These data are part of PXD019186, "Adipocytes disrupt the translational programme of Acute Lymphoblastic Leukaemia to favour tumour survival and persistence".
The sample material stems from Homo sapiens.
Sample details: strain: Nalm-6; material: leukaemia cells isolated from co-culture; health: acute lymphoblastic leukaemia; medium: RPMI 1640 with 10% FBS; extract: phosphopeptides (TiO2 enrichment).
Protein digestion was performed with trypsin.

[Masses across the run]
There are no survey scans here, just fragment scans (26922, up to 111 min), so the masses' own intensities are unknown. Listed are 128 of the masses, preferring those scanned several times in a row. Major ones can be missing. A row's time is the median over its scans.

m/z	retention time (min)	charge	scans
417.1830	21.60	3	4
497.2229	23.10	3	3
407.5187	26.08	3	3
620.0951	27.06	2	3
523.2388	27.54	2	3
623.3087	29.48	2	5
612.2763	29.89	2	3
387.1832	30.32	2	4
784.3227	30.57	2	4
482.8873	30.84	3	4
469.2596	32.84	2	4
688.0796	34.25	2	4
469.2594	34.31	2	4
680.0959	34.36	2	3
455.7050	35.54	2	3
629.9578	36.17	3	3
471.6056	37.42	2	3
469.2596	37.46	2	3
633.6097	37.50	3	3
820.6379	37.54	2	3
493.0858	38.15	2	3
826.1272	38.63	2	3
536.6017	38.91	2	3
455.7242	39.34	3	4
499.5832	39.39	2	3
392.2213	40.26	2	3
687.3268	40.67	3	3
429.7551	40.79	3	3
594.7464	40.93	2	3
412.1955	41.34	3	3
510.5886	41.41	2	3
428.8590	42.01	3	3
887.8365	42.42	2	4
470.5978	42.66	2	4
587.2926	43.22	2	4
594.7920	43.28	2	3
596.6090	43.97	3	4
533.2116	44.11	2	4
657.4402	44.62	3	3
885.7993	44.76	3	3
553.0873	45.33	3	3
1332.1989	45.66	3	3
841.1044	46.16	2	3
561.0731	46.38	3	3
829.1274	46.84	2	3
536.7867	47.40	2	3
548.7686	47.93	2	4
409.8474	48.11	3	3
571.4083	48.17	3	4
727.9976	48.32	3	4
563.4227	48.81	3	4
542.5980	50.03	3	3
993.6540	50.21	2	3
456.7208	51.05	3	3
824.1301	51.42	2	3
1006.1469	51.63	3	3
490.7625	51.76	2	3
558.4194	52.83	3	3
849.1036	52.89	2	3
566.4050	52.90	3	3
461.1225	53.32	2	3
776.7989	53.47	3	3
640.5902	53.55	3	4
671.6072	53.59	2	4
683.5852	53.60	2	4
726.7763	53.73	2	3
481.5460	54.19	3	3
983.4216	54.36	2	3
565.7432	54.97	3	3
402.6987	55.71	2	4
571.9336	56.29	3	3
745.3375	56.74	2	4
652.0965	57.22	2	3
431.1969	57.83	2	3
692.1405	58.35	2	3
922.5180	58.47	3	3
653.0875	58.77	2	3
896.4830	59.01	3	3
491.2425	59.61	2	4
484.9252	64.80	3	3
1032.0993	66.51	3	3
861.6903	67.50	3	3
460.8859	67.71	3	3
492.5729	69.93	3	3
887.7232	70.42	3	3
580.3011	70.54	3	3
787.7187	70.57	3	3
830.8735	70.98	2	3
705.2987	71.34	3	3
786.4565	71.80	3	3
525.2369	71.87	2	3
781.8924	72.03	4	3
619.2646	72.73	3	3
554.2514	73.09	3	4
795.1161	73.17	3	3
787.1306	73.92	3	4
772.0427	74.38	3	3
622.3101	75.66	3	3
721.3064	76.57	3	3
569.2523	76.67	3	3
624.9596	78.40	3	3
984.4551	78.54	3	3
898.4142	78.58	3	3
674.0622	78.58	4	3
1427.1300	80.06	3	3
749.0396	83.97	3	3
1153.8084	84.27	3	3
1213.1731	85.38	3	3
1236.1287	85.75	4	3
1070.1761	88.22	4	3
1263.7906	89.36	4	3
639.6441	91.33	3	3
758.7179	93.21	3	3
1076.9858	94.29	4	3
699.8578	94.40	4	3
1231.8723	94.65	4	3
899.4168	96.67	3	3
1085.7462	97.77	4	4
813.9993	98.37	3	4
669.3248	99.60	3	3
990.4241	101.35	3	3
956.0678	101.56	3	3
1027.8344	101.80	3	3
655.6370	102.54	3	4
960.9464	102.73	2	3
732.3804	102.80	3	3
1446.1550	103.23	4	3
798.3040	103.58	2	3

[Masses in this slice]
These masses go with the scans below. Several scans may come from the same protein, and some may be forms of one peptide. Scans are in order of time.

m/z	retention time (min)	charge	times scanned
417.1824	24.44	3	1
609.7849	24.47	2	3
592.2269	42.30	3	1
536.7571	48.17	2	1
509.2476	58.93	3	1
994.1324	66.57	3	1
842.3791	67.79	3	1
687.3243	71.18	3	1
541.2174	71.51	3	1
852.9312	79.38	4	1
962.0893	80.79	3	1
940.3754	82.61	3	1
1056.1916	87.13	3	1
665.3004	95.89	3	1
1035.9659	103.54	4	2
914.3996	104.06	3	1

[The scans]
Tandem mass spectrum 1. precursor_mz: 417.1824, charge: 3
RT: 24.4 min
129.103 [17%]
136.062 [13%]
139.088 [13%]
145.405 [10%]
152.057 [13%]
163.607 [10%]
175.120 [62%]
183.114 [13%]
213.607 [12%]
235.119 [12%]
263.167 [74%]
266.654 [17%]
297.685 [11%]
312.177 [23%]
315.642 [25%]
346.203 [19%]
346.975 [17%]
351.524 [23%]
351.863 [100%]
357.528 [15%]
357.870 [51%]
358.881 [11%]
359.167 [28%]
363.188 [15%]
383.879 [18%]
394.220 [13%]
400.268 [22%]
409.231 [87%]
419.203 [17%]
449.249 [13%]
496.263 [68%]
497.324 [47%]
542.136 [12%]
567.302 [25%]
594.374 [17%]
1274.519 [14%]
Match: LNSS[Phospho]NSASPHR (confidence 50%); alternatively LNSSNS[Phospho]ASPHR (confidence 45%); alternatively LNS[Phospho]SNSASPHR (confidence 5%)
Localization is not certain.
Source protein: E3 SUMO-protein ligase RanBP2 (RANBP2, P49792)
Ion assignments for the leading candidate: 175.120: y1; 312.177: y2; 409.231: y3; 419.203: y8-H3PO4^2; 496.263: y4; 567.302: y5

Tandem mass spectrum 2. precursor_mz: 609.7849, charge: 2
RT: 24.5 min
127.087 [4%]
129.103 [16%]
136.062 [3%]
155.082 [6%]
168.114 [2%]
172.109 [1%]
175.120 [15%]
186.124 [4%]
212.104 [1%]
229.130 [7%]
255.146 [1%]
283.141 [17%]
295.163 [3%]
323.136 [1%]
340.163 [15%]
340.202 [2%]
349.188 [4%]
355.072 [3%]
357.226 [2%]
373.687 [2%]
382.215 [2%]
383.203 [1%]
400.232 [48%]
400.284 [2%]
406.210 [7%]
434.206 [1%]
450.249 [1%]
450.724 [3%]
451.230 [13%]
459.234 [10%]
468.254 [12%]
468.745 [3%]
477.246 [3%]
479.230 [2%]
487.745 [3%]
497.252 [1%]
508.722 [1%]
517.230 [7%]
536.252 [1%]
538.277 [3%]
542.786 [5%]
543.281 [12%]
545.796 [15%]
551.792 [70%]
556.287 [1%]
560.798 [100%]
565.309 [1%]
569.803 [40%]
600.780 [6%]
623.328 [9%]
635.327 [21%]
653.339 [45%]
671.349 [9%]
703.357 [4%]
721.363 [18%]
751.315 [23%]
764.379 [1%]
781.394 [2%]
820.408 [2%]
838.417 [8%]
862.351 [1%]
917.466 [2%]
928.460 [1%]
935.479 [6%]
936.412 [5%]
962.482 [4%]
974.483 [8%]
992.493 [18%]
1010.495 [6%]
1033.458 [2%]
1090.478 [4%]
Match: KGPGQPSS[Phospho]PQR (confidence 90%); alternatively KGPGQPS[Phospho]SPQR (confidence 10%)
Localization is not certain.
Source protein: CD2 antigen cytoplasmic tail-binding protein 2 (CD2BP2, O95400)
Ion assignments for the leading candidate: 127.087: int GP-CO; 155.082: int GP; 168.114: b2-H2O; 175.120: y1; 186.124: b2; 212.104: int GPG; 283.141: int PGQ; 340.163: int GPGQ; 340.202: b4; 383.203: y3-NH3; 400.232: y3; 450.249: b5-H2O; 451.230: b5-NH3; 468.254: b5; 508.722: y9-NH3^2; 517.230: y9^2; 556.287: y5-H3PO4; 560.798: prec-H3PO4^2; 565.309: b6; 600.780: prec-H2O^2; 635.327: b7-NH3; 653.339: y6-H3PO4; 721.363: b8-H3PO4; 751.315: y6; 781.394: y7-H3PO4; 838.417: y8-H3PO4; 862.351: y7-NH3; 935.479: y9-H3PO4; 936.412: y8; 992.493: y10-H3PO4; 1033.458: y9; 1090.478: y10

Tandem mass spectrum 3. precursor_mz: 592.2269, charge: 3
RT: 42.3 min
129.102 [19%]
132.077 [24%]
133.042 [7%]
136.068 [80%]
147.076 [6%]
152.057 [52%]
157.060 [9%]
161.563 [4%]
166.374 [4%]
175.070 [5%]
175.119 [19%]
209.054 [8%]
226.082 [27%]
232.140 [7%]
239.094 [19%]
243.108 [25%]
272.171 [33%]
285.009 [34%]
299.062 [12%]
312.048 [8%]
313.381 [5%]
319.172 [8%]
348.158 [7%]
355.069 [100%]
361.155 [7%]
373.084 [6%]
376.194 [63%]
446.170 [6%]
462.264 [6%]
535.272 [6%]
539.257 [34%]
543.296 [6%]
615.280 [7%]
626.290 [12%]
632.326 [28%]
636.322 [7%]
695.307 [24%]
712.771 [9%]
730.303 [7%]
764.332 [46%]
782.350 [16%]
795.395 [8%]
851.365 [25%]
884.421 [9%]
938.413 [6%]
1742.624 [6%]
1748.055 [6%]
Match: NQGGYGGSSSSS[Phospho]SYGSGR (confidence 90%)
Source protein: Heterogeneous nuclear ribonucleoprotein A1 (HNRNPA1, P09651) (or a close relative)
Ion assignments: 175.119: y1; 226.082: b2-NH3; 232.140: y2; 243.108: b2; 319.172: y3; 348.158: y7-H3PO4^2; 376.194: y4; 539.257: y5; 626.290: y6; 695.307: y7-H3PO4

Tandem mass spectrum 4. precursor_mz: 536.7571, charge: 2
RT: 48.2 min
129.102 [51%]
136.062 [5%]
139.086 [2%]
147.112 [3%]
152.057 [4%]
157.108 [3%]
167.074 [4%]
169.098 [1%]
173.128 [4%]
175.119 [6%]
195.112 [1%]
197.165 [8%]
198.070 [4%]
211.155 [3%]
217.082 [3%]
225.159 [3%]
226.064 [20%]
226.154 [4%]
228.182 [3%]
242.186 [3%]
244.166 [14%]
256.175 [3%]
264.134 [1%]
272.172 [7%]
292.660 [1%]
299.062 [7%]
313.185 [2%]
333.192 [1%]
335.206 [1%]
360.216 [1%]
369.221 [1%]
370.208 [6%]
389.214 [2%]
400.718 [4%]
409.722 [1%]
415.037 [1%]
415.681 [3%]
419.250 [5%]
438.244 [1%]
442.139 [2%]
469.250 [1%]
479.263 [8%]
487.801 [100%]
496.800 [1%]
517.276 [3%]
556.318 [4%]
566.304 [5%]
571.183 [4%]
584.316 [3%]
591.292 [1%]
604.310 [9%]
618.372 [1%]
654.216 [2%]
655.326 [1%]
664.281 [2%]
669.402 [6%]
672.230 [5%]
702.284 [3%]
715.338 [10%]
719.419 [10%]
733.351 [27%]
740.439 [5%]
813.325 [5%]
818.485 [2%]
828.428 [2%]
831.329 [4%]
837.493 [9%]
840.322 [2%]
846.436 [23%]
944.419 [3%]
Match: KIESFGS[Phospho]PK (confidence 99%)
Source protein: E3 SUMO-protein ligase RanBP2 (RANBP2, P49792)
Ion assignments: 129.102: y1-H2O; 147.112: y1; 225.159: b2-NH3; 226.154: y2-H2O; 242.186: b2; 244.166: y2; 313.185: y3-H3PO4; 370.208: y4-H3PO4; 517.276: y5-H3PO4; 604.310: y6-H3PO4; 702.284: y6; 733.351: y7-H3PO4; 813.325: y7-H2O; 828.428: b8-H3PO4; 831.329: y7; 846.436: y8-H3PO4; 944.419: y8

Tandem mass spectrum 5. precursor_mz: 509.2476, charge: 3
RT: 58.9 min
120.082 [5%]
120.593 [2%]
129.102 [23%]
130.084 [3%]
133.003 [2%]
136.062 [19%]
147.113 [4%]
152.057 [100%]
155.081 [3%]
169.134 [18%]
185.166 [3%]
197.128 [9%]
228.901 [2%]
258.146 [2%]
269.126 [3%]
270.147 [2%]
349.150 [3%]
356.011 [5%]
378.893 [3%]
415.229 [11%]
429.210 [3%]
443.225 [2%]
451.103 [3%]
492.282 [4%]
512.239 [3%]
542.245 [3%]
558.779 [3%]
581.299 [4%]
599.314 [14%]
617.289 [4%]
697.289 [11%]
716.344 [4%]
Match: TSVSQNVIPS[Phospho]SAQK (confidence 50%); alternatively TSVSQNVIPSS[Phospho]AQK (confidence 40%)
Localization is not certain.
Source protein: Centromere protein C (CENPC, Q03188)
Ion assignments for the leading candidate: 129.102: y1-H2O; 130.084: y1-NH3; 147.113: y1; 258.146: y2-NH3; 270.147: b3-H2O; 349.150: y6^2; 415.229: y4-H2O; 429.210: int VSQN; 512.239: y9^2; 599.314: y6-H3PO4; 617.289: b6; 697.289: y6; 716.344: b7

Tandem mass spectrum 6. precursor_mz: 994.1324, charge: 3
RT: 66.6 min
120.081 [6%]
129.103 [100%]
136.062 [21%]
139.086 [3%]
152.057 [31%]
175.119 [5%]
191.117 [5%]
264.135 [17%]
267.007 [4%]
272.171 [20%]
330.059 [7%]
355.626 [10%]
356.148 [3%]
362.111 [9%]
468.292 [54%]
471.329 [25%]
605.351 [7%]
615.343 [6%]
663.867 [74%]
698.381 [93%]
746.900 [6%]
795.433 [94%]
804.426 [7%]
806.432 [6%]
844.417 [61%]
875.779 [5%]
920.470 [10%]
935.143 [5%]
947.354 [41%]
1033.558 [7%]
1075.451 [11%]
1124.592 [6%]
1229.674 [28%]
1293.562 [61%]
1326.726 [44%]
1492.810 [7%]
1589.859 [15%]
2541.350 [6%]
Match: AFKPEETSSNSDPPS[Phospho]PPVLNNSHPVPR (confidence 90%)
Source protein: Zinc finger C3H1 domain-containing protein (ZFC3H1, O60293)
Ion assignments: 120.081: Imm-F; 175.119: y1; 191.117: a2; 272.171: y2; 362.111: int PPS[Phospho]; 468.292: y4; 605.351: y5; 615.343: y11^2; 663.867: y12^2; 698.381: y13-H3PO4^2; 746.900: y14-H3PO4^2; 795.433: y15-H3PO4^2; 806.432: y7; 844.417: y15^2; 920.470: y8; 1033.558: y9; 1229.674: y11; 1293.562: b12; 1326.726: y12; 1492.810: y14-H3PO4; 1589.859: y15-H3PO4

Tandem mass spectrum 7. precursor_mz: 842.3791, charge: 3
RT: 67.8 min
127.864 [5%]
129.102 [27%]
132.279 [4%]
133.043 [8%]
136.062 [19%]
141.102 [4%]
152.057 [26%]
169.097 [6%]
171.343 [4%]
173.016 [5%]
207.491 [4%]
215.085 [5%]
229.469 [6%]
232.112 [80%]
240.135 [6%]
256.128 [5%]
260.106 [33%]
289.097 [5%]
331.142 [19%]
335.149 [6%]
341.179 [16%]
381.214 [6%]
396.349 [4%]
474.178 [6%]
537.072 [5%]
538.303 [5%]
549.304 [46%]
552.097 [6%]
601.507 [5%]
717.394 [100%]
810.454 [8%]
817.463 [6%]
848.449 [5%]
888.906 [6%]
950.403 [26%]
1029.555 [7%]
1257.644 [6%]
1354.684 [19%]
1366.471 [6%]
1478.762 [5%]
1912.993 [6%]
Match: C[Carbamidomethyl]VAC[Carbamidomethyl]QNPDKPS[Phospho]PSTSVPAPASFK (confidence 30%); alternatively C[Carbamidomethyl]VAC[Carbamidomethyl]QNPDKPSPSTS[Phospho]VPAPASFK (confidence 25%); alternatively C[Carbamidomethyl]VAC[Carbamidomethyl]QNPDKPSPS[Phospho]TSVPAPASFK (confidence 15%); alternatively C[Carbamidomethyl]VAC[Carbamidomethyl]QNPDKPSPST[Phospho]SVPAPASFK (confidence 15%)
Localization is not certain.
Source protein: E3 SUMO-protein ligase RanBP2 (RANBP2, P49792)
Ion assignments for the leading candidate: 129.102: y1-H2O; 133.043: a1; 141.102: int PA-CO; 169.097: int PA; 232.112: a2; 240.135: int APA; 256.128: int PAS; 260.106: b2; 289.097: int C[Carbamidomethyl]Q; 331.142: b3; 381.214: y3; 474.178: int AC[Carbamidomethyl]QN; 549.304: y5; 717.394: y7; 1257.644: y13-H3PO4

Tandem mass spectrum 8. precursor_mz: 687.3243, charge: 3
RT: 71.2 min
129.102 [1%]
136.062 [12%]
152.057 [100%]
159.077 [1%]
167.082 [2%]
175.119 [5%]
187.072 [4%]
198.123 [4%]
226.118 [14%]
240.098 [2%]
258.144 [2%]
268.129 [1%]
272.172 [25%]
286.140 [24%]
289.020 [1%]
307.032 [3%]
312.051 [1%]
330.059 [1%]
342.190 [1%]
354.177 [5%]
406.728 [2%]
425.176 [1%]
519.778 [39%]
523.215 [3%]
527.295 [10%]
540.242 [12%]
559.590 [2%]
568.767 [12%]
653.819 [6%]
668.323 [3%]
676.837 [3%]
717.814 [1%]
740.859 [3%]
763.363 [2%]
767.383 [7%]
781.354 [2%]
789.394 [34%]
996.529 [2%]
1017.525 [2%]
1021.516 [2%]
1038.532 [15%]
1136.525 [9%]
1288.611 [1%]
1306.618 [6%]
Match: ADVVPQQADPEFPRAS[Phospho]PR (confidence 99%)
Source protein: Calmodulin-regulated spectrin-associated protein 1 (CAMSAP1, Q5T5Y3)
Ion assignments: 159.077: a2; 175.119: y1; 187.072: b2; 198.123: int PQ-CO; 226.118: int PQ; 258.144: a3; 268.129: b3-H2O; 272.172: y2; 286.140: b3; 354.177: int PQQ; 406.728: y7-H3PO4^2; 519.778: y9-H3PO4^2; 540.242: int PQQAD; 568.767: y9^2; 676.837: y12-H3PO4^2; 763.363: y6; 789.394: y14-H3PO4^2; 1136.525: y9

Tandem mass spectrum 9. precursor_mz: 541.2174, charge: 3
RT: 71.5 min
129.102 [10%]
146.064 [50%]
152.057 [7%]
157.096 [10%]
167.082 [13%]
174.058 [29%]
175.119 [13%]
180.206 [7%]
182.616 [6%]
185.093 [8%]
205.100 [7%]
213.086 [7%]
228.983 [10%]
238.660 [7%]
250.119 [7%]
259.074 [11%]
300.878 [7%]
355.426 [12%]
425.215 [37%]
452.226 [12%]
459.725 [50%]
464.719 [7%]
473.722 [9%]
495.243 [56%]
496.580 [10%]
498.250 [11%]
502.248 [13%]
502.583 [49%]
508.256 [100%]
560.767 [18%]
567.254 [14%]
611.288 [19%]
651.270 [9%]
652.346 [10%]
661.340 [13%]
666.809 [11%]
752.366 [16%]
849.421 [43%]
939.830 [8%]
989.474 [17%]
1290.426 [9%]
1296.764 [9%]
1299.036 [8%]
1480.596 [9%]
Match: [Acetyl]-METMAS[Phospho]PGKDNYR (confidence 99%)
Source protein: Importin subunit alpha-7 (KPNA6, O60684)
Ion assignments: 146.064: a1; 174.058: b1; 175.119: y1; 425.215: y7^2; 452.226: y3; 459.725: y8-H3PO4^2; 495.243: y9-H3PO4^2; 560.767: y10-H3PO4^2; 567.254: y4; 611.288: y11-H3PO4^2; 651.270: y11-H2O^2; 752.366: y6; 849.421: y7; 989.474: y9-H3PO4

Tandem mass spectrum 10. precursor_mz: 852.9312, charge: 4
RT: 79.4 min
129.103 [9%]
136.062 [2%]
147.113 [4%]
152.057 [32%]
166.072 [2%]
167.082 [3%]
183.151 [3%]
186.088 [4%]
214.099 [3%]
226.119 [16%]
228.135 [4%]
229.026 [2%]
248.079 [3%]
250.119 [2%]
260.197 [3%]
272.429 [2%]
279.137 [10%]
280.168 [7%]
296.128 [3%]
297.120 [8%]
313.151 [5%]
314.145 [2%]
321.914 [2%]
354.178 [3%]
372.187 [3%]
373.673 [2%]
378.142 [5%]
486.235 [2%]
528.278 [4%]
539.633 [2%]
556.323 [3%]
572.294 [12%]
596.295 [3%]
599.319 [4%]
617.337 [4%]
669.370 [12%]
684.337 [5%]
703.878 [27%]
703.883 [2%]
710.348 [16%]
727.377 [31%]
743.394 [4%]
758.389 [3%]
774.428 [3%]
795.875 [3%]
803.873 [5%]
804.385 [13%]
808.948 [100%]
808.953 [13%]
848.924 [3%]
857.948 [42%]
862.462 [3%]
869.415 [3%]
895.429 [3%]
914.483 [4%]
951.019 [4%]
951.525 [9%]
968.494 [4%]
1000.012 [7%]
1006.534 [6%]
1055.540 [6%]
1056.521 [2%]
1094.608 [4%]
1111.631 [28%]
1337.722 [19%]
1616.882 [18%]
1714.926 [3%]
Match: NKENLQPQSSGVQGQVPIS[Phospho]PEPLQRPEMLK (confidence 90%)
Source protein: CUE domain-containing protein 2 (CUEDC2, Q9H467)
Ion assignments: 129.103: y1-H2O; 147.113: y1; 186.088: int QG; 226.119: b2-NH3; 228.135: int NL; 260.197: y2; 313.151: int PQS; 314.145: int QGQ; 354.178: b3-H2O; 372.187: b3; 378.142: int PIS[Phospho]; 486.235: b4; 556.323: y9^2; 572.294: y14^3; 599.319: b5; 617.337: y5; 669.370: y11^2; 703.878: y12-H3PO4^2; 710.348: b6-NH3; 727.377: b6; 808.948: y14-H3PO4^2; 848.924: y14-H2O^2; 857.948: y14^2; 951.019: y17-H3PO4^2; 951.525: y17-H3PO4^2 isotope; 1000.012: y17^2; 1055.540: y18-NH3^2; 1094.608: y9-NH3; 1111.631: y9; 1337.722: y11; 1616.882: y14-H3PO4

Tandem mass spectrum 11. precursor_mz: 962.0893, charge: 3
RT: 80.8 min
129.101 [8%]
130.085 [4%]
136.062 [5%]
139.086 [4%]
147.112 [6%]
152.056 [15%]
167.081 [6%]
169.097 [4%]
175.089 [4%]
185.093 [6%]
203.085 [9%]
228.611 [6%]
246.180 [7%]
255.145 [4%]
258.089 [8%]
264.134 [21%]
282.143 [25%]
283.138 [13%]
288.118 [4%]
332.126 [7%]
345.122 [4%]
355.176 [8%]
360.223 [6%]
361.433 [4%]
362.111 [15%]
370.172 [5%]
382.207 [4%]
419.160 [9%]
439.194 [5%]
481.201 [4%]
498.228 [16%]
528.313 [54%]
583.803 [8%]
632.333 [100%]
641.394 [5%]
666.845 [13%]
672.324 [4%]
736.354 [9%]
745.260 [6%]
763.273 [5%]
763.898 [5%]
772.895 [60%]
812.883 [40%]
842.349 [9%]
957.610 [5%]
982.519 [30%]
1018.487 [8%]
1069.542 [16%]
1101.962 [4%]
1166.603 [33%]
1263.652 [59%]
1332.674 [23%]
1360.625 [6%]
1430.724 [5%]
Match: MAESPC[Carbamidomethyl]SPSGQQPPS[Phospho]PPSPDELPANVK (confidence 95%)
Source protein: Protein scribble homolog (SCRIB, Q14160)
Ion assignments: 129.101: y1-H2O; 130.085: y1-NH3; 147.112: y1; 167.081: int SP-H2O; 169.097: int PA; 175.089: a2; 185.093: int SP; 203.085: b2; 246.180: y2; 258.089: int PC[Carbamidomethyl]; 264.134: int PPS-H2O; 282.143: int PPS; 283.138: int PAN; 288.118: int AES; 332.126: b3; 345.122: int SPC[Carbamidomethyl]; 360.223: y3; 362.111: int PPS[Phospho]; 370.172: int PSGQ; 382.207: int PANV; 419.160: b4; 498.228: int PSGQQ; 528.313: y5; 583.803: y11^2; 632.333: y12^2; 641.394: y6; 666.845: y13-H3PO4^2; 745.260: b7-H2O; 763.273: b7; 763.898: y15-H3PO4^2; 812.883: y15^2; 982.519: y9; 1069.542: y10; 1166.603: y11; 1263.652: y12; 1332.674: y13-H3PO4

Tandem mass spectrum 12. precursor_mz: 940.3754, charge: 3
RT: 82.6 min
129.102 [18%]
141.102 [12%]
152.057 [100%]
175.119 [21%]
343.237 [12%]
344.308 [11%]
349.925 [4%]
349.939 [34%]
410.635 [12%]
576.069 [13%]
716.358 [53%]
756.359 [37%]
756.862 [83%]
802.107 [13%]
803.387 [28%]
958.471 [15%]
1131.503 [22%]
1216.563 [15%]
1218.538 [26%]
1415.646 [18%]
Match: KGLN[Deamidated]GC[Carbamidomethyl]ES[Phospho]PDADDYFEHSPLSEDR (confidence 60%); alternatively something unlisted (confidence 40%)
Source protein: Isoform MEFA of Myocyte-specific enhancer factor 2A (MEF2A, Q02078-2), if the peptide is right
Ion assignments: 141.102: b3-H2O^2; 175.119: y1; 716.358: y6; 803.387: y7; 1216.563: y10

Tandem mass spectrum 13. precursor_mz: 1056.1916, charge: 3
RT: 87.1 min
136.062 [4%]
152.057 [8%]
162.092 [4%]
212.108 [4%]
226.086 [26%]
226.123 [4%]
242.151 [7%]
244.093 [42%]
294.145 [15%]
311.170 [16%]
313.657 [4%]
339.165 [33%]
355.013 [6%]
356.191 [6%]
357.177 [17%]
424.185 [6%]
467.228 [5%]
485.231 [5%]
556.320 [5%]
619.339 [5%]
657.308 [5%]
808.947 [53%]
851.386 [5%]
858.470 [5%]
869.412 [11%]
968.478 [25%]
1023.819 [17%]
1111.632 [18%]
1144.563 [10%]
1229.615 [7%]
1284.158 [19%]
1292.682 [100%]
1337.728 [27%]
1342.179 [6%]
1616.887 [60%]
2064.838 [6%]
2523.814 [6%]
Relative to scan 10, the neutral mass is about 242.14 Da lighter. Shared peaks include that scan's y9, y9^2 and y11. Shifted by that mass: that scan's b4 to 244.093 (b2 here), b5 to 357.177 (b3 here).
Match: ENLQPQSSGVQGQVPIS[Phospho]PEPLQRPEMLK (confidence 90%)
Source protein: CUE domain-containing protein 2 (CUEDC2, Q9H467)
Ion assignments: 226.086: b2-H2O; 242.151: int LQ; 244.093: b2; 339.165: b3-H2O; 356.191: int NLQ; 357.177: b3; 467.228: b4-H2O; 556.320: y9^2; 808.947: y14-H3PO4^2; 1111.632: y9; 1292.682: y24-H3PO4^2; 1337.728: y11; 1616.887: y14-H3PO4

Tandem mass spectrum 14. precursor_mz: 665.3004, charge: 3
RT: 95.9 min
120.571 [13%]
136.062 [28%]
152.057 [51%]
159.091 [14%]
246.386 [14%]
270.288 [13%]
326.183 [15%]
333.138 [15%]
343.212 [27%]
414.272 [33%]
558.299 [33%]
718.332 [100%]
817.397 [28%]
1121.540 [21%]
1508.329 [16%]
Match: VPS[Phospho]WGLEDNVVC[Carbamidomethyl]SQPAR (confidence 90%)
Source protein: Tax1-binding protein 1 (TAX1BP1, Q86VP1)
Ion assignments: 159.091: Imm-W; 326.183: y3-NH3; 343.212: y3; 558.299: y5; 718.332: y6; 817.397: y7

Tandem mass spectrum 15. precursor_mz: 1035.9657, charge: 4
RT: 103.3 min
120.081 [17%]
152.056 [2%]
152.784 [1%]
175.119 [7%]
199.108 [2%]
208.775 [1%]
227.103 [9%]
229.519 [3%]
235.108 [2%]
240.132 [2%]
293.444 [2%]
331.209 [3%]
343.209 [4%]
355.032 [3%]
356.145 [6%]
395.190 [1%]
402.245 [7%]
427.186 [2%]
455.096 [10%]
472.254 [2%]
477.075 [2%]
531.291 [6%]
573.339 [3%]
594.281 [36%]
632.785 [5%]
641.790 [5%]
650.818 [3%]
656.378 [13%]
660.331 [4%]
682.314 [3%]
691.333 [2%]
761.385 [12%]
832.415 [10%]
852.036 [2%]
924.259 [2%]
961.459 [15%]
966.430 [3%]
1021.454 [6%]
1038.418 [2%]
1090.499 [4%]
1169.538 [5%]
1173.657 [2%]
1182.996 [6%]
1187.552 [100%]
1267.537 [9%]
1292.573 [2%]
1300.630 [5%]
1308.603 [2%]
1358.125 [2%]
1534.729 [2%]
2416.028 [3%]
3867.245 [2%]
Match: AAPPPPALT[Phospho]PDSQTVDSSC[Carbamidomethyl]KT[Phospho]PEVSFLPEEATEEAGVR (confidence 25%); alternatively AAPPPPALT[Phospho]PDSQTVDSS[Phospho]C[Carbamidomethyl]KTPEVSFLPEEATEEAGVR (confidence 10%); alternatively AAPPPPALT[Phospho]PDSQTVDS[Phospho]SC[Carbamidomethyl]KTPEVSFLPEEATEEAGVR (confidence 10%); alternatively AAPPPPALT[Phospho]PDS[Phospho]QTVDSSC[Carbamidomethyl]KTPEVSFLPEEATEEAGVR (confidence 10%); alternatively something unlisted (confidence 45%)
Localization is not certain.
Source protein: Splicing factor, arginine/serine-rich 19 (SCAF1, Q9H7N4), if the peptide is right
Ion assignments for the leading candidate: 120.081: Imm-F; 175.119: y1; 199.108: int PE-CO; 227.103: int PE; 235.108: int SF; 240.132: b3; 331.209: y3; 356.145: int PEE; 402.245: y4; 531.291: b6; 573.339: int PPPPAL; 594.281: y11^2; 650.818: y12^2; 660.331: y6; 761.385: y7; 832.415: y8; 961.459: y9; 1090.499: y10; 1169.538: y11-H2O; 1187.552: y11; 1300.630: y12; 1534.729: y14

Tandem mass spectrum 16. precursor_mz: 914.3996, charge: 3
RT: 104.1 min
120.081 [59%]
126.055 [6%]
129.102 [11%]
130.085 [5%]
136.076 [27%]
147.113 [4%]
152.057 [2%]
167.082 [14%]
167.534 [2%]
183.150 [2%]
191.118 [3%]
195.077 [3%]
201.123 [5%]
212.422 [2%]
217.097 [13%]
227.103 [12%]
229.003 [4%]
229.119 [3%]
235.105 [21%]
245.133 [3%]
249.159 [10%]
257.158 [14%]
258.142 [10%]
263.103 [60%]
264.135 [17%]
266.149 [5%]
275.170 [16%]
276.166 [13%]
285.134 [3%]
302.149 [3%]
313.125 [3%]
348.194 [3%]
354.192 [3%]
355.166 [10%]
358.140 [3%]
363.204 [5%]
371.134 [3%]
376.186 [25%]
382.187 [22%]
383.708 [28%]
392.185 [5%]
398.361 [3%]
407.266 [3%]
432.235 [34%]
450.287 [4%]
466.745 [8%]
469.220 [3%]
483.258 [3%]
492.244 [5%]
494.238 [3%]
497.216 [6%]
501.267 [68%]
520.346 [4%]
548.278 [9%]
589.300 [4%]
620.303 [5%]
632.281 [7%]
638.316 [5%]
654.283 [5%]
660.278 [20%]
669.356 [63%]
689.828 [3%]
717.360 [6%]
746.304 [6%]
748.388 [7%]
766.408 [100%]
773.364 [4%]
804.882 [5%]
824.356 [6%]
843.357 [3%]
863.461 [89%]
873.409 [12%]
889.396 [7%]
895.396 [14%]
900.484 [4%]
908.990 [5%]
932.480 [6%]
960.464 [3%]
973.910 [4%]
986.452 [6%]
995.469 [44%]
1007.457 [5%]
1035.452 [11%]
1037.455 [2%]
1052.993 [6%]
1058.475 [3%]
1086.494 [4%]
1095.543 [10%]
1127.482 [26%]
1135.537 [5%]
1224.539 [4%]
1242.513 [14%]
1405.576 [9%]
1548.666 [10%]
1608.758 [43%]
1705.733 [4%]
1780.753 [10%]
Match: FDIYDPFHPTDEAYS[Phospho]PPPAPEQK (confidence 99%)
Source protein: Splicing factor, arginine/serine-rich 19 (SCAF1, Q9H7N4)
Ion assignments: 120.081: Imm-F; 129.102: y1-H2O; 130.085: y1-NH3; 136.076: Imm-Y; 147.113: y1; 201.123: int DI-CO; 227.103: int PE; 229.119: int DI; 235.105: a2; 258.142: y2-NH3; 263.103: b2; 266.149: int PPA; 275.170: y2; 285.134: int FH; 348.194: a3; 363.204: int PPPA; 376.186: b3; 382.187: int PFH; 383.708: y7^2; 432.235: y8^2; 466.745: y9-H3PO4^2; 483.258: y4-H2O; 492.244: int PPAPE; 497.216: int DPFH; 501.267: y4; 548.278: y10-H3PO4^2; 589.300: int PPPAPE; 620.303: int PPAPEQ; 654.283: b5; 669.356: y6; 746.304: y13-NH3^2; 766.408: y7; 804.882: y15-H3PO4^2; 863.461: y8; 873.409: y16-H3PO4^2; 932.480: y9-H3PO4; 995.469: y18-H3PO4^2; 1007.457: a8; 1035.452: b8; 1052.993: y19-H3PO4^2; 1095.543: y10-H3PO4; 1548.666: b13; 1608.758: y15-H3PO4; 1780.753: b15-H3PO4

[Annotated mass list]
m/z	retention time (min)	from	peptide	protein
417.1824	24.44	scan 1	LNSS[Phospho]NSASPHR (site uncertain)	RANBP2
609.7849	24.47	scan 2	KGPGQPSS[Phospho]PQR (site uncertain)	CD2BP2
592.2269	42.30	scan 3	NQGGYGGSSSSS[Phospho]SYGSGR	HNRNPA1 (or a close relative)
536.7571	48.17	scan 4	KIESFGS[Phospho]PK	RANBP2
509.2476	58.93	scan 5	TSVSQNVIPS[Phospho]SAQK (site uncertain)	CENPC
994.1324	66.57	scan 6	AFKPEETSSNSDPPS[Phospho]PPVLNNSHPVPR	ZFC3H1
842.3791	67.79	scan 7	C[Carbamidomethyl]VAC[Carbamidomethyl]QNPDKPS[Phospho]PSTSVPAPASFK (site uncertain)	RANBP2
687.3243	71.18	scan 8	ADVVPQQADPEFPRAS[Phospho]PR	CAMSAP1
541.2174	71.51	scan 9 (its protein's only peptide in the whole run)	[Acetyl]-METMAS[Phospho]PGKDNYR	KPNA6 (rests on one peptide)
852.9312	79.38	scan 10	NKENLQPQSSGVQGQVPIS[Phospho]PEPLQRPEMLK	CUEDC2
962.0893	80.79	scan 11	MAESPC[Carbamidomethyl]SPSGQQPPS[Phospho]PPSPDELPANVK	SCRIB
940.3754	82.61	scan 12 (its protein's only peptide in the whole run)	KGLN[Deamidated]GC[Carbamidomethyl]ES[Phospho]PDADDYFEHSPLSEDR (uncertain)	MEF2A, if the peptide is right (rests on one peptide)
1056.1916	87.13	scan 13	ENLQPQSSGVQGQVPIS[Phospho]PEPLQRPEMLK	CUEDC2
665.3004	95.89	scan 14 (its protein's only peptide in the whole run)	VPS[Phospho]WGLEDNVVC[Carbamidomethyl]SQPAR	TAX1BP1 (rests on one peptide)
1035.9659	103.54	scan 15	AAPPPPALT[Phospho]PDSQTVDSSC[Carbamidomethyl]KT[Phospho]PEVSFLPEEATEEAGVR (only a guess)	SCAF1, if the peptide is right
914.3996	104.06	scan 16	FDIYDPFHPTDEAYS[Phospho]PPPAPEQK	SCAF1

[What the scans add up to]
- Scans 1, 4 and 7: 3 peptides of E3 SUMO-protein ligase RanBP2 (RANBP2, P49792). These scans cover residues 830-840, 1563-1585 and 3201-3209 of its 3224 residues.
- Scans 10 and 13: 2 peptides of CUE domain-containing protein 2 (CUEDC2, Q9H467). These scans cover residues 92-121 of its 287 residues.